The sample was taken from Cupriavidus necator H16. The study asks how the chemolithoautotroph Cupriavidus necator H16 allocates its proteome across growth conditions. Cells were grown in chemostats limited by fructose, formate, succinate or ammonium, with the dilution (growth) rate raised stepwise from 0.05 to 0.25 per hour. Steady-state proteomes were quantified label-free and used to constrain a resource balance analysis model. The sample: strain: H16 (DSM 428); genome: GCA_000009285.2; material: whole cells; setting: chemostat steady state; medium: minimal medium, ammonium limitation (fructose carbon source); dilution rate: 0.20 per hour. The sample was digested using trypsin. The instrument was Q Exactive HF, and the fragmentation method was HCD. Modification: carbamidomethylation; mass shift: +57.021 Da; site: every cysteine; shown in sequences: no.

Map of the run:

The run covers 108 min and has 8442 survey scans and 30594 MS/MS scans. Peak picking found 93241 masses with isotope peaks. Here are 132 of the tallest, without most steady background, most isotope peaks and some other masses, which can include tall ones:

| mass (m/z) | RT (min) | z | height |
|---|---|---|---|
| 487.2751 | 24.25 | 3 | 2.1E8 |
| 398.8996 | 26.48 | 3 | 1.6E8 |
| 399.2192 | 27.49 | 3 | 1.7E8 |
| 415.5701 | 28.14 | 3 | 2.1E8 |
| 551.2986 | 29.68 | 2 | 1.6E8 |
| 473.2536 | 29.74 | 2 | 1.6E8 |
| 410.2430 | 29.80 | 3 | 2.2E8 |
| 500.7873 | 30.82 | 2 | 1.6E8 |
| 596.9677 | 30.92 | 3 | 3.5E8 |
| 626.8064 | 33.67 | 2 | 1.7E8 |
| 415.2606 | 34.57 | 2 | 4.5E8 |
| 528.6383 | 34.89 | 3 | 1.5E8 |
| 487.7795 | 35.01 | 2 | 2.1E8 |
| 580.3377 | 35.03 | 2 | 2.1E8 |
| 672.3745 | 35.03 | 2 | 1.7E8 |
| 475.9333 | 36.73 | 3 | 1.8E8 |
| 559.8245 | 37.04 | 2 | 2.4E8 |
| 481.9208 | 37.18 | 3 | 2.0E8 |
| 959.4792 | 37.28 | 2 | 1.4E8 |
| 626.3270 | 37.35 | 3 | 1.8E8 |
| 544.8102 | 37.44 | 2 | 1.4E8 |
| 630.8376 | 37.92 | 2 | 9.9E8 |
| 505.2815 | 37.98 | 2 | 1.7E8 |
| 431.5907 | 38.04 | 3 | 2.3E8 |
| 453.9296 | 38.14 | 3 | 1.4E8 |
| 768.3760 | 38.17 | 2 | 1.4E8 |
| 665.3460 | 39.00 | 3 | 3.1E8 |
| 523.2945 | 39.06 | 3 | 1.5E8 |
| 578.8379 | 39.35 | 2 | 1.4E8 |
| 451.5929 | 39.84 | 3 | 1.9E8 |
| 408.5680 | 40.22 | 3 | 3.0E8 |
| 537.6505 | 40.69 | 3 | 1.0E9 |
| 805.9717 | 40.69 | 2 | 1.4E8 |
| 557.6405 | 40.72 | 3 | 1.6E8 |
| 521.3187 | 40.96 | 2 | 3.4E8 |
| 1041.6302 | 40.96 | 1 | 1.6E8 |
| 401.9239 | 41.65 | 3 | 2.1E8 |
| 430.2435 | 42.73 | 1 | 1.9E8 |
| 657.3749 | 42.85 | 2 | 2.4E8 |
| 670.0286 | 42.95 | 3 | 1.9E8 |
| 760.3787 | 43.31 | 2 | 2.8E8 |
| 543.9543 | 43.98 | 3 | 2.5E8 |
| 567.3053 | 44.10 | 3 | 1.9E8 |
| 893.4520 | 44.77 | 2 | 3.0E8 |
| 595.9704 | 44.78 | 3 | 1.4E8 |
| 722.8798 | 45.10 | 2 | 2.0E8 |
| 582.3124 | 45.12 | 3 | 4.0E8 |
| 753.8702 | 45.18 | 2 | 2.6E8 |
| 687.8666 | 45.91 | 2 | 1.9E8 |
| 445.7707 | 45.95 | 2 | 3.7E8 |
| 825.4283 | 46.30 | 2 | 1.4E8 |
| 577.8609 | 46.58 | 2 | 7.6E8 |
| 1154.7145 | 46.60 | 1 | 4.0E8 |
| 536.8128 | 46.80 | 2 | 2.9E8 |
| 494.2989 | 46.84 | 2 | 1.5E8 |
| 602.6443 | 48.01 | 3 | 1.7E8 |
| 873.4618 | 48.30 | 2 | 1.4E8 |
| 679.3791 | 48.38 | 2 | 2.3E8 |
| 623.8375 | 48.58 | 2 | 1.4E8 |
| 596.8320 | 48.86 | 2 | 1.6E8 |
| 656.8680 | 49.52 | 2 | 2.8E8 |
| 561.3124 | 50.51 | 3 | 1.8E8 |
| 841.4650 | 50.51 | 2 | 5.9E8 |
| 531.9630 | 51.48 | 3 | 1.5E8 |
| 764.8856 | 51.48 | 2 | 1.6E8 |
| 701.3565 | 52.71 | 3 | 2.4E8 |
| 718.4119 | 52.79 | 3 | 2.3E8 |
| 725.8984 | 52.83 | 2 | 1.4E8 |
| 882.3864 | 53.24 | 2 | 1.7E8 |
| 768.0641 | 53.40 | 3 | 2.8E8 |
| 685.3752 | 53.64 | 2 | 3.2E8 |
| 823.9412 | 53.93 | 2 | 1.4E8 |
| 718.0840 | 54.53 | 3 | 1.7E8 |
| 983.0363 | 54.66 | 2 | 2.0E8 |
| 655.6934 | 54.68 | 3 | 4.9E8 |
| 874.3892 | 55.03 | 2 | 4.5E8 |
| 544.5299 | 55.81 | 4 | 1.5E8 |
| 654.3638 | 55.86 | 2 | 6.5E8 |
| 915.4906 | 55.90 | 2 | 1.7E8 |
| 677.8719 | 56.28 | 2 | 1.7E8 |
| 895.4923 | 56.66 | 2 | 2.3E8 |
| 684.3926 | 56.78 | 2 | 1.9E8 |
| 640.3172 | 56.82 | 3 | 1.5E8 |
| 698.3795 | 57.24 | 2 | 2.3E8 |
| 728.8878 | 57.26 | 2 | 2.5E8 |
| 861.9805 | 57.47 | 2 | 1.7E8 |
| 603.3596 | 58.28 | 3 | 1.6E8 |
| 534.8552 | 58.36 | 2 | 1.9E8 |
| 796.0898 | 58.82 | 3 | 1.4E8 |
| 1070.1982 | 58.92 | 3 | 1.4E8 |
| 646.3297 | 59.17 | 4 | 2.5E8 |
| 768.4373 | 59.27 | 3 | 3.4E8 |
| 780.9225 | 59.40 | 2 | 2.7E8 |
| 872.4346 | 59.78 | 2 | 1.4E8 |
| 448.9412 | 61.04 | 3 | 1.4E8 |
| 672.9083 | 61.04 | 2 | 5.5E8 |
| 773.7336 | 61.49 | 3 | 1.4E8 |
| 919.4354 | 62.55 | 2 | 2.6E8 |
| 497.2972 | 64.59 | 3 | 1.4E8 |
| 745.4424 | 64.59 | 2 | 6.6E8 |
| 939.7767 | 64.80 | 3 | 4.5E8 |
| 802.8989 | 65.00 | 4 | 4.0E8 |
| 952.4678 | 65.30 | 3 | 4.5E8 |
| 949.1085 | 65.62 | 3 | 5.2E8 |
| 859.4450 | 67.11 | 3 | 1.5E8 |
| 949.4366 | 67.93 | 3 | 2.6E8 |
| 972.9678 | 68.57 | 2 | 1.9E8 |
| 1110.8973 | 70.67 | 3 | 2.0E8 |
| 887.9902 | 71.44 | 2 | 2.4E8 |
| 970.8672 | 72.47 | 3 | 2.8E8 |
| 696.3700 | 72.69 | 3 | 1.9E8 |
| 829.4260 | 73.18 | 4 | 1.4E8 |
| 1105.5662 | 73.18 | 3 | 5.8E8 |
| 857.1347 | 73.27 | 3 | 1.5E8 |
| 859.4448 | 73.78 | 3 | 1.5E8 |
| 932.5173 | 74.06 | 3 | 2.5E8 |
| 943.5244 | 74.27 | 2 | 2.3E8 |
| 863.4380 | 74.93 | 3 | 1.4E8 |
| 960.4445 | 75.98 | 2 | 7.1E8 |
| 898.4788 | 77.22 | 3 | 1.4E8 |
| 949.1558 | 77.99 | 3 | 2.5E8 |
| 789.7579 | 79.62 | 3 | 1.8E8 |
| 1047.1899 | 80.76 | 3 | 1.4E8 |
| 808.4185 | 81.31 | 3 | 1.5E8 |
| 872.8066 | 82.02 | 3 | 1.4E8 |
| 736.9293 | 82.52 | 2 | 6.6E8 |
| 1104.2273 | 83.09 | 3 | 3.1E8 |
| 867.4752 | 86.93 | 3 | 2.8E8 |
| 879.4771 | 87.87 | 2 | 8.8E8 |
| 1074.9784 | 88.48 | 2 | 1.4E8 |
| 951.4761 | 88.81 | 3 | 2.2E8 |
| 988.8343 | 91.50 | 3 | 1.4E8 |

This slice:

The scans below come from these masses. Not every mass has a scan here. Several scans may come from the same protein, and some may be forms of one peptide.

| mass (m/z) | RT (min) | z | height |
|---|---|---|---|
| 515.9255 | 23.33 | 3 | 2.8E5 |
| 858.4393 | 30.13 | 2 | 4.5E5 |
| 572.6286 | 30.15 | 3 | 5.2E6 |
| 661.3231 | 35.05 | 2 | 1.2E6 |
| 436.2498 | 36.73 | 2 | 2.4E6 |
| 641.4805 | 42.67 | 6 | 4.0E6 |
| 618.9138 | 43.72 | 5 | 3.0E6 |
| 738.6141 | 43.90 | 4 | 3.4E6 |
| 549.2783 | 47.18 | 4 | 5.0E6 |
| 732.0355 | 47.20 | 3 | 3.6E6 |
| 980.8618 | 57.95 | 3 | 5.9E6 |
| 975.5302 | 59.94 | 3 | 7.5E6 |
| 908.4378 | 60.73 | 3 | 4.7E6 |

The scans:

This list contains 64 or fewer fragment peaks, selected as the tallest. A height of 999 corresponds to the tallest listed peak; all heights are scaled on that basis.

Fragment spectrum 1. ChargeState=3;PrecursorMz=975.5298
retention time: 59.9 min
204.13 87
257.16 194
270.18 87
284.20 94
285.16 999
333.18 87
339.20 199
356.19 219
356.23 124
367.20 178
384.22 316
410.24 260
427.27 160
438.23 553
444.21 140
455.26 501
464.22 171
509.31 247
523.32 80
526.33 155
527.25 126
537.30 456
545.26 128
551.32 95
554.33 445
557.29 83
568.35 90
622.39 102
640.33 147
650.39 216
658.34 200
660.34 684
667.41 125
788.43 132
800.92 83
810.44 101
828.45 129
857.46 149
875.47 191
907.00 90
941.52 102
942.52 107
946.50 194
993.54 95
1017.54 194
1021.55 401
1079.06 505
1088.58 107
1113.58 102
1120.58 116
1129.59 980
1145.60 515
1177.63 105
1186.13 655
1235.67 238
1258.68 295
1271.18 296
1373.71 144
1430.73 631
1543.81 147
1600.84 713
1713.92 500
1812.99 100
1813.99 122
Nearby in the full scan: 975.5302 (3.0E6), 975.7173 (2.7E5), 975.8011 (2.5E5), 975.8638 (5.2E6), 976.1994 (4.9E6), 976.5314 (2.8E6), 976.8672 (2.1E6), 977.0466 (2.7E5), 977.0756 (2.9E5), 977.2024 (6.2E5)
Top candidate: GNLVAVITN[+0.9840]GTAVLGLGDIGAAASKPVMEGK
Chance of being right: 98%
Fragment matches:
204.13,y2
257.16,a3
270.18,internal VAV
284.20,internal LVA
285.16,b3
333.18,y3
356.23,a4
367.20,b4-NH3
384.22,b4
427.27,a5
438.23,y8^2
455.26,b5
464.22,y4
526.33,a6
537.30,b6-NH3
554.33,b6
650.39,b7-NH3
660.34,y6
667.41,b7
788.43,y7
800.92,y17^2
857.46,y18^2
875.47,y8
907.00,y19^2
942.52,y20^2
946.50,y9
1017.54,y10
1021.55,y22^2
1079.06,y23^2
1088.58,y11
1120.58,y24-H2O^2
1129.59,y24^2
1145.60,y12
1177.63,y25-NH3^2
1186.13,y25^2
1235.67,y26^2
1258.68,y13
1271.18,y27^2
1373.71,y14
1430.73,y15
1543.81,y16
1600.84,y17
1713.92,y18
1812.99,y19
1813.99,y19 iso1

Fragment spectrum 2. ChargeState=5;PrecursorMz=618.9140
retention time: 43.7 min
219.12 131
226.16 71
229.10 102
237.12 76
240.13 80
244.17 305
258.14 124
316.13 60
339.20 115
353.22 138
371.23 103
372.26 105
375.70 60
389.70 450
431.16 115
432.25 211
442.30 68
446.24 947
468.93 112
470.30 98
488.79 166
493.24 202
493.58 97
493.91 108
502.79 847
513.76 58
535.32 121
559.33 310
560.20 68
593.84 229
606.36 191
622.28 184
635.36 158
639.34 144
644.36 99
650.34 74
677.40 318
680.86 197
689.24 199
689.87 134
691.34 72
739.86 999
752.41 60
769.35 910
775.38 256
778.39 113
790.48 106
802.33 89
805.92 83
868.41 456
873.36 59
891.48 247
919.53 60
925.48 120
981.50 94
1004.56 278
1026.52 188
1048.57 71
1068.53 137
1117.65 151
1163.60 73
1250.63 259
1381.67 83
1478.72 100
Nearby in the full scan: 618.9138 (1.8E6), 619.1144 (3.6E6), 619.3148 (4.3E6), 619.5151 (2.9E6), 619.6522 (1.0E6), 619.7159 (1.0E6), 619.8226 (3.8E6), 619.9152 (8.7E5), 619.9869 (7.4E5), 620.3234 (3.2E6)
Top candidate: RAHLGDQLIICTYAPMSDEEIAAYKPK
Chance of being right: 99%
Fragment matches:
226.16,y2-H2O
229.10,internal PM
244.17,y2
316.13,internal PMS
339.20,y6^2
372.26,y3
389.70,b7^2
431.16,internal PMSD
446.24,b8^2
493.58,y13^3
493.91,y13^3 iso1
502.79,b9^2
535.32,y4
559.33,b10^2
560.20,internal PMSDE
606.36,y5
639.34,b11^2
650.34,b6
677.40,y6
680.86,b12-H2O^2
689.24,internal PMSDEE
689.87,b12^2
691.34,y12^2
739.86,y13^2
775.38,y14^2
778.39,b7
790.48,y7
891.48,b8
919.53,y8
1004.56,b9
1048.57,y9
1117.65,b10
1163.60,y10
1250.63,y11
1381.67,y12
1478.72,y13

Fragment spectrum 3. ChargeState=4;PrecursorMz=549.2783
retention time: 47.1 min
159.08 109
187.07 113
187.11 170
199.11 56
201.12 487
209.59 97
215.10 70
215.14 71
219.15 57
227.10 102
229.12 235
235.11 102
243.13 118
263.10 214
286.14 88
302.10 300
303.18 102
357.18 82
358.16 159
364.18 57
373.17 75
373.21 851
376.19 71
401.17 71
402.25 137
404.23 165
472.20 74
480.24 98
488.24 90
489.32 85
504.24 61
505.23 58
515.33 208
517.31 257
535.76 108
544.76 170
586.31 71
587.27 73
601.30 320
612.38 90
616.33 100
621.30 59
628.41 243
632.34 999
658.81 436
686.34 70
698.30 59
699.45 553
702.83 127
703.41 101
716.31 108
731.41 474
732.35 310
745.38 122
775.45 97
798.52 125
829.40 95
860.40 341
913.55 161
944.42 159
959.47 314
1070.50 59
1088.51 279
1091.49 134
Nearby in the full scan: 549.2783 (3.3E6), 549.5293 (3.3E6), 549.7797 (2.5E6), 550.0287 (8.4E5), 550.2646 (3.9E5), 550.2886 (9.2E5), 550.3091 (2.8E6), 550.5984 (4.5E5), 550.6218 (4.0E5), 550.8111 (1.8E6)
Top candidate: KFAGIDVFDIEVDEKDPEK
Chance of being right: 99%
Fragment matches:
187.11,y3^2
199.11,internal PE-CO
201.12,internal ID-CO
215.10,internal DV
215.14,internal IE-CO
227.10,internal PE
229.12,internal ID
235.11,internal FD-CO
243.13,internal IE
263.10,internal FD
286.14,internal GID
357.18,internal AGID
358.16,internal DIE
364.18,y6-H2O^2
373.21,y3
376.19,internal FDI
404.23,b4
480.24,y8^2
488.24,y4
489.32,a5
505.23,internal FDIE
517.31,b5
535.76,y9-H2O^2
544.76,y9^2
601.30,y10^2
616.33,y5
632.34,b6
658.81,y11^2
703.41,a7
731.41,b7
732.35,y12^2
745.38,y6
860.40,y7
959.47,y8
1070.50,y9-H2O
1088.51,y9

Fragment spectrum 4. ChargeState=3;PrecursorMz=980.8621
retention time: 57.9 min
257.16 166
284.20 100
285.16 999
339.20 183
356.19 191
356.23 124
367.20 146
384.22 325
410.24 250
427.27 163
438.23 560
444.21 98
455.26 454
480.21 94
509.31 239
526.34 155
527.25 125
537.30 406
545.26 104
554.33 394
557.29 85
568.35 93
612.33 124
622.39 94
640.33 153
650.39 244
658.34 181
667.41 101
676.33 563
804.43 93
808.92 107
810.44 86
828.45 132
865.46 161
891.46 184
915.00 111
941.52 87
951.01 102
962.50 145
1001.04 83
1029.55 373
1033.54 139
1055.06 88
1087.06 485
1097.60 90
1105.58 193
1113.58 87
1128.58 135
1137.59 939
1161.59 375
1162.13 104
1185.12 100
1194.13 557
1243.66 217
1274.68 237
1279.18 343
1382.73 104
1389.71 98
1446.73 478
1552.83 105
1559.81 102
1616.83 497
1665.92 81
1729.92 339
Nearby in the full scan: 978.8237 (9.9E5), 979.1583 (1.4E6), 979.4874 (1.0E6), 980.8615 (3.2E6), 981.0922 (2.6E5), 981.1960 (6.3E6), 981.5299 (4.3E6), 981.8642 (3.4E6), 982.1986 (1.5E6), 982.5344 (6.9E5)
Compared with scan 1, the neutral mass is about 16.00 Da heavier. The peaks in common include that scan's b3, b4, b5, b6 and b7. Shifted by that mass: scan 1's y4 to 480.21, y6 to 676.33, y7 to 804.43, y8 to 891.46, y9 to 962.50.
Top candidate: GNLVAVITN[+0.9840]GTAVLGLGDIGAAASKPVM[+15.9949]EGK
Chance of being right: 98%
Fragment matches:
257.16,a3
284.20,internal LVA
285.16,b3
356.23,a4
367.20,b4-NH3
384.22,b4
427.27,a5
438.23,b5-NH3
455.26,b5
480.21,y4
526.34,a6
537.30,b6-NH3
554.33,b6
612.33,y6-CH4SO
650.39,b7-NH3
667.41,b7
676.33,y6
804.43,y7
808.92,y17^2
865.46,y18^2
891.46,y8
915.00,y19^2
962.50,y9
1001.04,y21^2
1029.55,y22^2
1033.54,y10
1055.06,y23-CH4SO^2
1087.06,y23^2
1097.60,y12-CH4SO
1105.58,y24-CH4SO^2
1128.58,y24-H2O^2
1137.59,y24^2
1161.59,y12
1162.13,y25-CH4SO^2
1185.12,y25-H2O^2
1194.13,y25^2
1243.66,y26^2
1274.68,y13
1279.18,y27^2
1382.73,y15-CH4SO
1389.71,y14
1446.73,y15
1552.83,y17-CH4SO
1559.81,y16
1616.83,y17
1665.92,y18-CH4SO
1729.92,y18

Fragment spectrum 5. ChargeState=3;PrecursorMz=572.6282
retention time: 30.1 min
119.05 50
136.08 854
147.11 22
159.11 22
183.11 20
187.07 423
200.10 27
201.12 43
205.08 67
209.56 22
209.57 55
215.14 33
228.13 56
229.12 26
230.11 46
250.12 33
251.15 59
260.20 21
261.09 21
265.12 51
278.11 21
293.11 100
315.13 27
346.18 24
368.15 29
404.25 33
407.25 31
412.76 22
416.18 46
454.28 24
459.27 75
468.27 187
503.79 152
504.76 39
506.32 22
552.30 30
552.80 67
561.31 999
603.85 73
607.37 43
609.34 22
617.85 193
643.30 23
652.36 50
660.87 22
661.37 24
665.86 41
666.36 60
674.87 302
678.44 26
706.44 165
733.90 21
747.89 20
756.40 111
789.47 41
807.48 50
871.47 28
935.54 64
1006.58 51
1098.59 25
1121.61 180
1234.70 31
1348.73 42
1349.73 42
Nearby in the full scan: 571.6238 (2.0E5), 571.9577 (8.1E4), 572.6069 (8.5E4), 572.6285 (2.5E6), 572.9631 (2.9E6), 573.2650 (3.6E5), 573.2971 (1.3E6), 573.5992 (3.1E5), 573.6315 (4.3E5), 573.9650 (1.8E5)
Top candidate: LHRVTVTQADLNYEG
Chance of being right: 99%
Fragment matches:
136.08,imm(Y)
183.11,internal VT-H2O
187.07,y2-H2O
200.10,internal QA
201.12,internal VT
205.08,y2
228.13,internal LN
229.12,internal DL
230.11,internal TQ
250.12,internal NY-CO
251.15,b2
265.12,internal YE-CO
278.11,internal NY
293.11,internal YE
315.13,internal QAD
368.15,y3
404.25,b7^2
407.25,b3
416.18,internal TQAD
459.27,b8-H2O^2
468.27,b8^2
503.79,b9^2
506.32,b4
552.30,b10-H2O^2
552.80,b10-NH3^2
561.31,b10^2
607.37,b5
609.34,b11-NH3^2
617.85,b11^2
665.86,b12-H2O^2
666.36,b12-NH3^2
674.87,b12^2
678.44,a6
706.44,b6
747.89,b13-NH3^2
756.40,b13^2
789.47,b7-H2O
807.48,b7
935.54,b8
1006.58,b9
1121.61,b10
1234.70,b11
1348.73,b12
1349.73,b12 iso1

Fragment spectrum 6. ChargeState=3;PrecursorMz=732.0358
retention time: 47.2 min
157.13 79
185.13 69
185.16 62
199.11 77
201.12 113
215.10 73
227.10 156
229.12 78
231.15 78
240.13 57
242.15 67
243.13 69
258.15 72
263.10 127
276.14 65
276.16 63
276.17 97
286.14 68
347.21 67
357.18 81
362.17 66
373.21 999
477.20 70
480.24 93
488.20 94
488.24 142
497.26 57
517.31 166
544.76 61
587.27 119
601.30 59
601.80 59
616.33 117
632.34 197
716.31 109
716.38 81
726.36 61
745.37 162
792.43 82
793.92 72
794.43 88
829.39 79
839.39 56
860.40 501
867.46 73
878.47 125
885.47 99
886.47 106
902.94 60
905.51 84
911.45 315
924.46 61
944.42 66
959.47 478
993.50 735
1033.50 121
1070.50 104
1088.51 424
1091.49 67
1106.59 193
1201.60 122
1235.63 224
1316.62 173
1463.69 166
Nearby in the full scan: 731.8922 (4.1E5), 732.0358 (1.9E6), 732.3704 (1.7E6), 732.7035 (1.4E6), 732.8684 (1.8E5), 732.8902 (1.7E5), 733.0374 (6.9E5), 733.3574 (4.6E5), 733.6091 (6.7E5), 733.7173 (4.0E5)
Same neutral mass as scan 3, in a different charge state and at about the same time. Recurring here: scan 3's y5, y6, y7, y8, y8^2, y9, y9^2 and y10^2.
Top candidate: KFAGIDVFDIEVDEKDPEK
Chance of being right: 99%
Fragment matches:
199.11,internal PE-CO
201.12,internal ID-CO
215.10,internal DV
227.10,internal PE
229.12,internal ID
242.15,internal AGI
243.13,internal IE
258.15,y2-H2O
263.10,internal FD
276.14,internal FAG
276.16,y2
276.17,b2
286.14,internal GID
347.21,b3
357.18,internal AGID
362.17,internal DVF
373.21,y3
477.20,internal DVFD
480.24,y8^2
488.20,internal DEKD
488.24,y4
497.26,b9^2
517.31,b5
544.76,y9^2
601.30,y10^2
601.80,y10^2 iso1
616.33,y5
632.34,b6
726.36,precursor-NH3^3
745.37,y6
839.39,y14^2
860.40,y7
878.47,b8
902.94,b16-NH3^2
911.45,b16^2
924.46,y16^2
959.47,y8
993.50,b9
1033.50,y18^2
1070.50,y9-H2O
1088.51,y9
1106.59,b10
1201.60,y10
1235.63,b11
1316.62,y11
1463.69,y12

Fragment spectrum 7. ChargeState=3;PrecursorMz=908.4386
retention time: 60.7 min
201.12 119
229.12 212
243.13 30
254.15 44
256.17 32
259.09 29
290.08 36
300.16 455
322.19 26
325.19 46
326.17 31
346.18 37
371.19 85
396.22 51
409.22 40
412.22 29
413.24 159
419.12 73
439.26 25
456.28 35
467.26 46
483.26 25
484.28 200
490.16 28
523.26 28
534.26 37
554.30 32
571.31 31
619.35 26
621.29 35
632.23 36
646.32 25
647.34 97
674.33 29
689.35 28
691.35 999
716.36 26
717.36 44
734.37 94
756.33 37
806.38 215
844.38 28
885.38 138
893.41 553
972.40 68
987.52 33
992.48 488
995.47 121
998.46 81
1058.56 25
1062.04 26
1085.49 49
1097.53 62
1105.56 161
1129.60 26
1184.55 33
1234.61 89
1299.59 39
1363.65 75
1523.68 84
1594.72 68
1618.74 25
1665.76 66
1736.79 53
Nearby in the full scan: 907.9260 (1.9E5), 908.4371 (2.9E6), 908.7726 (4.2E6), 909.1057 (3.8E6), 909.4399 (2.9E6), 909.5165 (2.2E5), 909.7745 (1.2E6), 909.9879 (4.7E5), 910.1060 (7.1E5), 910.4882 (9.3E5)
Top candidate: DLALAYSPGVAAACEEIVSDPANSFR
Chance of being right: 99%
Fragment matches:
201.12,a2
229.12,b2
243.13,internal EI
254.15,internal PGV
256.17,internal ALA
259.09,internal EE
290.08,internal CE
300.16,b3
322.19,y2
325.19,internal PGVA
346.18,y6^2
396.22,internal PGVAA
409.22,y3
413.24,b4
419.12,internal CEE
456.28,a5
467.26,internal PGVAAA
484.28,b5
490.16,internal ACEE
523.26,y4
619.35,a6
647.34,b6
674.33,y6-NH3
691.35,y6
716.36,b7-H2O
734.37,b7
806.38,y7
893.41,y8
987.52,b10
992.48,y9
995.47,y19^2
1105.56,y10
1234.61,y11
1363.65,y12
1523.68,y13
1594.72,y14
1618.74,b16
1665.76,y15
1736.79,y16

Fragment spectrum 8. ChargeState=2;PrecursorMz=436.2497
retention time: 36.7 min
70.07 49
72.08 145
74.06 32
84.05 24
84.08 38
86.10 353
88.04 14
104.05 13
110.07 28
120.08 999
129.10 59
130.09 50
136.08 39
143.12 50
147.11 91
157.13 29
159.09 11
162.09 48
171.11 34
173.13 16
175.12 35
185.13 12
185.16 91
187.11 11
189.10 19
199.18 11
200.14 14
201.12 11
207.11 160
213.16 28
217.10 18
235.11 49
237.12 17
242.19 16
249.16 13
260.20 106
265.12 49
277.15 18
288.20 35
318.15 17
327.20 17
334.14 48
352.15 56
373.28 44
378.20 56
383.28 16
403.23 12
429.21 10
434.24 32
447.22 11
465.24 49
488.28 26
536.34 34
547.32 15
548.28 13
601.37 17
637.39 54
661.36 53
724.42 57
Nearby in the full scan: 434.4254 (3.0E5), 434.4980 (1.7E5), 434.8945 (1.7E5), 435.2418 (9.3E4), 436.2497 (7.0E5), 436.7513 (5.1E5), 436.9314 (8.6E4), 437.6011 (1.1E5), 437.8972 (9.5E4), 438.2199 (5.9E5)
Top candidate: FSTYIIK
Chance of being right: 99%
Fragment matches:
74.06,imm(T)
84.08,imm(K-NH3)
86.10,imm(L/I)
120.08,imm(F)
129.10,y1-H2O
130.09,y1-NH3
136.08,imm(Y)
147.11,y1
207.11,a2
217.10,b2-H2O
235.11,b2
237.12,internal TY-CO
242.19,y2-H2O
249.16,internal YI-CO
260.20,y2
265.12,internal TY
277.15,internal YI
318.15,b3-H2O
334.14,internal STY-H2O
352.15,internal STY
373.28,y3
378.20,internal TYI
465.24,internal STYI
536.34,y4
637.39,y5
724.42,y6

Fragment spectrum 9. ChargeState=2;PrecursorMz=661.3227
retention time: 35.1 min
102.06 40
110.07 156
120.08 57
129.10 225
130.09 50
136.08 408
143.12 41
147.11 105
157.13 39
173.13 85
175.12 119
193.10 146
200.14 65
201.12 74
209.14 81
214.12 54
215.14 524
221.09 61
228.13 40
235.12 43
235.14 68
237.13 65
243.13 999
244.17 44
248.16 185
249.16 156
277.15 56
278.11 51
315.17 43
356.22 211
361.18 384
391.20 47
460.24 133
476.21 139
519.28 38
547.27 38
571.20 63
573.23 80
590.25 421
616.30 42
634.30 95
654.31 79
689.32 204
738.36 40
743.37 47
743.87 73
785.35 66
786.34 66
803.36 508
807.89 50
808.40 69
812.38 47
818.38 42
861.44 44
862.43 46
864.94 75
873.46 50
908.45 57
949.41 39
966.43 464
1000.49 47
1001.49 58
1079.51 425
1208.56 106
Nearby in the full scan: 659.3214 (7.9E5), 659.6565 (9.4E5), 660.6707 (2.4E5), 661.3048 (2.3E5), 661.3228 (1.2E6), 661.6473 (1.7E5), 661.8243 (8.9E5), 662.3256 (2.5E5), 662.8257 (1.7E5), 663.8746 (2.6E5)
Top candidate: IELYNVNN[+0.9840]GER
Chance of being right: 99%
Fragment matches:
102.06,imm(E)
136.08,imm(Y)
175.12,y1
214.12,internal NV
215.14,a2
243.13,b2
249.16,internal LY-CO
277.15,internal LY
278.11,internal YN
356.22,b3
361.18,y3
391.20,internal LYN
476.21,y4
519.28,b4
573.23,y5-NH3
590.25,y5
616.30,b5-NH3
689.32,y6
785.35,y7-H2O
786.34,y7-NH3
803.36,y7
949.41,y8-NH3
966.43,y8
1079.51,y9
1208.56,y10

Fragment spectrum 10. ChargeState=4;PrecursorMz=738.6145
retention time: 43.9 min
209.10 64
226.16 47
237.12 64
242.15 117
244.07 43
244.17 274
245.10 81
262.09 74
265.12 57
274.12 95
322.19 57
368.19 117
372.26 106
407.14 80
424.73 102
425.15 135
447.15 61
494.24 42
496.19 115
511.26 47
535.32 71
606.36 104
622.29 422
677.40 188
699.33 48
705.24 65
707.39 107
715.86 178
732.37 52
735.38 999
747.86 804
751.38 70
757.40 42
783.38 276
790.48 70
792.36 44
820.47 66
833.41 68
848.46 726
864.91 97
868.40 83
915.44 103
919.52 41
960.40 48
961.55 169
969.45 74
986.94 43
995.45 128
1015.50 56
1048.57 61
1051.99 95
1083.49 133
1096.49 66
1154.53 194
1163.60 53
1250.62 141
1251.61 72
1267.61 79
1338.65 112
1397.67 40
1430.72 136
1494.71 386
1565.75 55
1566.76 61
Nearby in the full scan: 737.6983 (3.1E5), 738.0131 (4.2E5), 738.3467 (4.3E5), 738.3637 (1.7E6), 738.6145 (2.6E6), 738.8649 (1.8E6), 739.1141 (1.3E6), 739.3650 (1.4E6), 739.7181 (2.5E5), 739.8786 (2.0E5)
Top candidate: AHLGDQLIICTYAPM[+15.9949]SDEEIAAYKPK via the M+1 peak
Chance of being right: 99%
Fragment matches:
209.10,b2
226.16,y2-H2O
237.12,internal TY-CO
242.15,internal QL
244.07,internal CT-H2O
244.17,y2
245.10,internal PM[+15.9949]
262.09,internal CT
265.12,internal TY
274.12,internal IC
322.19,b3
368.19,b7^2
372.26,y3
407.14,internal CTY-H2O
424.73,b8^2
425.15,internal CTY
447.15,internal PM[+15.9949]SD
494.24,b5
496.19,internal CTYA
535.32,y4
606.36,y5
622.29,b6
677.40,y6
705.24,internal PM[+15.9949]SDEE
707.39,a7
715.86,y13-CH4SO^2
735.38,b7
747.86,y13^2
751.38,y14-CH4SO^2
783.38,y14^2
790.48,y7
820.47,a8
848.46,b8
864.91,y15^2
915.44,y16^2
919.52,y8
961.55,b9
986.94,y17-NH3^2
995.45,y17^2
1048.57,y9
1051.99,y18^2
1163.60,y10
1250.62,y11
1397.67,y12
1430.72,y13-CH4SO
1494.71,y13
1565.75,y14
1566.76,y14 iso1

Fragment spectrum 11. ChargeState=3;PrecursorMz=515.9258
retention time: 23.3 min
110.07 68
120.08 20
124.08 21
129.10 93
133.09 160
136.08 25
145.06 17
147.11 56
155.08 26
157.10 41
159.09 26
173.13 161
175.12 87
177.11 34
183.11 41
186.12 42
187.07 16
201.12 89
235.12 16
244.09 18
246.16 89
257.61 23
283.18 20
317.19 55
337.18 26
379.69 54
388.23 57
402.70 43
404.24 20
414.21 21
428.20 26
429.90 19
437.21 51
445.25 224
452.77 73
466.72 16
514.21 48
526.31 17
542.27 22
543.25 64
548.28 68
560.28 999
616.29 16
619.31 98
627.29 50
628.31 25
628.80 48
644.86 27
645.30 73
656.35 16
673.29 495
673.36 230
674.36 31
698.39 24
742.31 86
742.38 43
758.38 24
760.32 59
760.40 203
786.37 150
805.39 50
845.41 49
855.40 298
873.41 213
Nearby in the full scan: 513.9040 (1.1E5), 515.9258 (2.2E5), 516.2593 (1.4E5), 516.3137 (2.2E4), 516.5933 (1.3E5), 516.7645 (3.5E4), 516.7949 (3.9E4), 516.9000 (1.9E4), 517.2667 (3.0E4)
Top candidate: GERGSGEISLN[+0.9840]GAAAR
Chance of being right: 99%
Fragment matches:
145.06,internal GS
173.13,internal IS-CO
175.12,y1
183.11,internal IS-H2O
187.07,b2
201.12,internal IS
244.09,internal N[+0.9840]GA
246.16,y2
317.19,y3
337.18,y7^2
388.23,y4
428.20,b9-H2O^2
437.21,b9^2
445.25,y5
543.25,y6-NH3
560.28,y6
645.30,a7
673.29,b7
673.36,y7
742.38,y8-H2O
758.38,a8
760.40,y8
786.37,b8
845.41,a9
855.40,b9-H2O
873.41,b9

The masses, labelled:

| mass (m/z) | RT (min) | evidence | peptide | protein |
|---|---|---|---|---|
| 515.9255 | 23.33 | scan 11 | GERGSGEISLN[+0.9840]GAAAR | panD |
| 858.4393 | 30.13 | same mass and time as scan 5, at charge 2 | LHRVTVTQADLNYEG | panD |
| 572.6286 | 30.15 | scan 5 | LHRVTVTQADLNYEG | panD |
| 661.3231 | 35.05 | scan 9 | IELYNVNN[+0.9840]GER | panD |
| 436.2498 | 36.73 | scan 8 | FSTYIIK | panD |
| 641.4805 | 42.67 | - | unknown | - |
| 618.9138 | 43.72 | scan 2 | RAHLGDQLIICTYAPMSDEEIAAYKPK | panD |
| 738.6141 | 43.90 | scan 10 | AHLGDQLIICTYAPM[+15.9949]SDEEIAAYKPK via the M+1 peak | panD |
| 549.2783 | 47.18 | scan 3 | KFAGIDVFDIEVDEKDPEK | maeA |
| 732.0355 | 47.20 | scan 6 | KFAGIDVFDIEVDEKDPEK | maeA |
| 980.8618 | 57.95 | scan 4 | GNLVAVITN[+0.9840]GTAVLGLGDIGAAASKPVM[+15.9949]EGK | maeA |
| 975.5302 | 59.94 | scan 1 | GNLVAVITN[+0.9840]GTAVLGLGDIGAAASKPVMEGK | maeA |
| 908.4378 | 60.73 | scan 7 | DLALAYSPGVAAACEEIVSDPANSFR | maeA |

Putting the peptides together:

- Scans 1, 3, 4, 6 and 7: 3 peptides of Malic enzyme (NAD-binding) (maeA, Q0K6Z3). These scans cover residues 50-75, 80-110 and 116-134 of its 774 residues.
- Scans 2, 5, 8, 9, 10 and 11: 6 peptides of Aspartate 1-decarboxylase (panD, Q9ZHI5). These scans cover residues 10-24 and 44-104 of its 120 residues.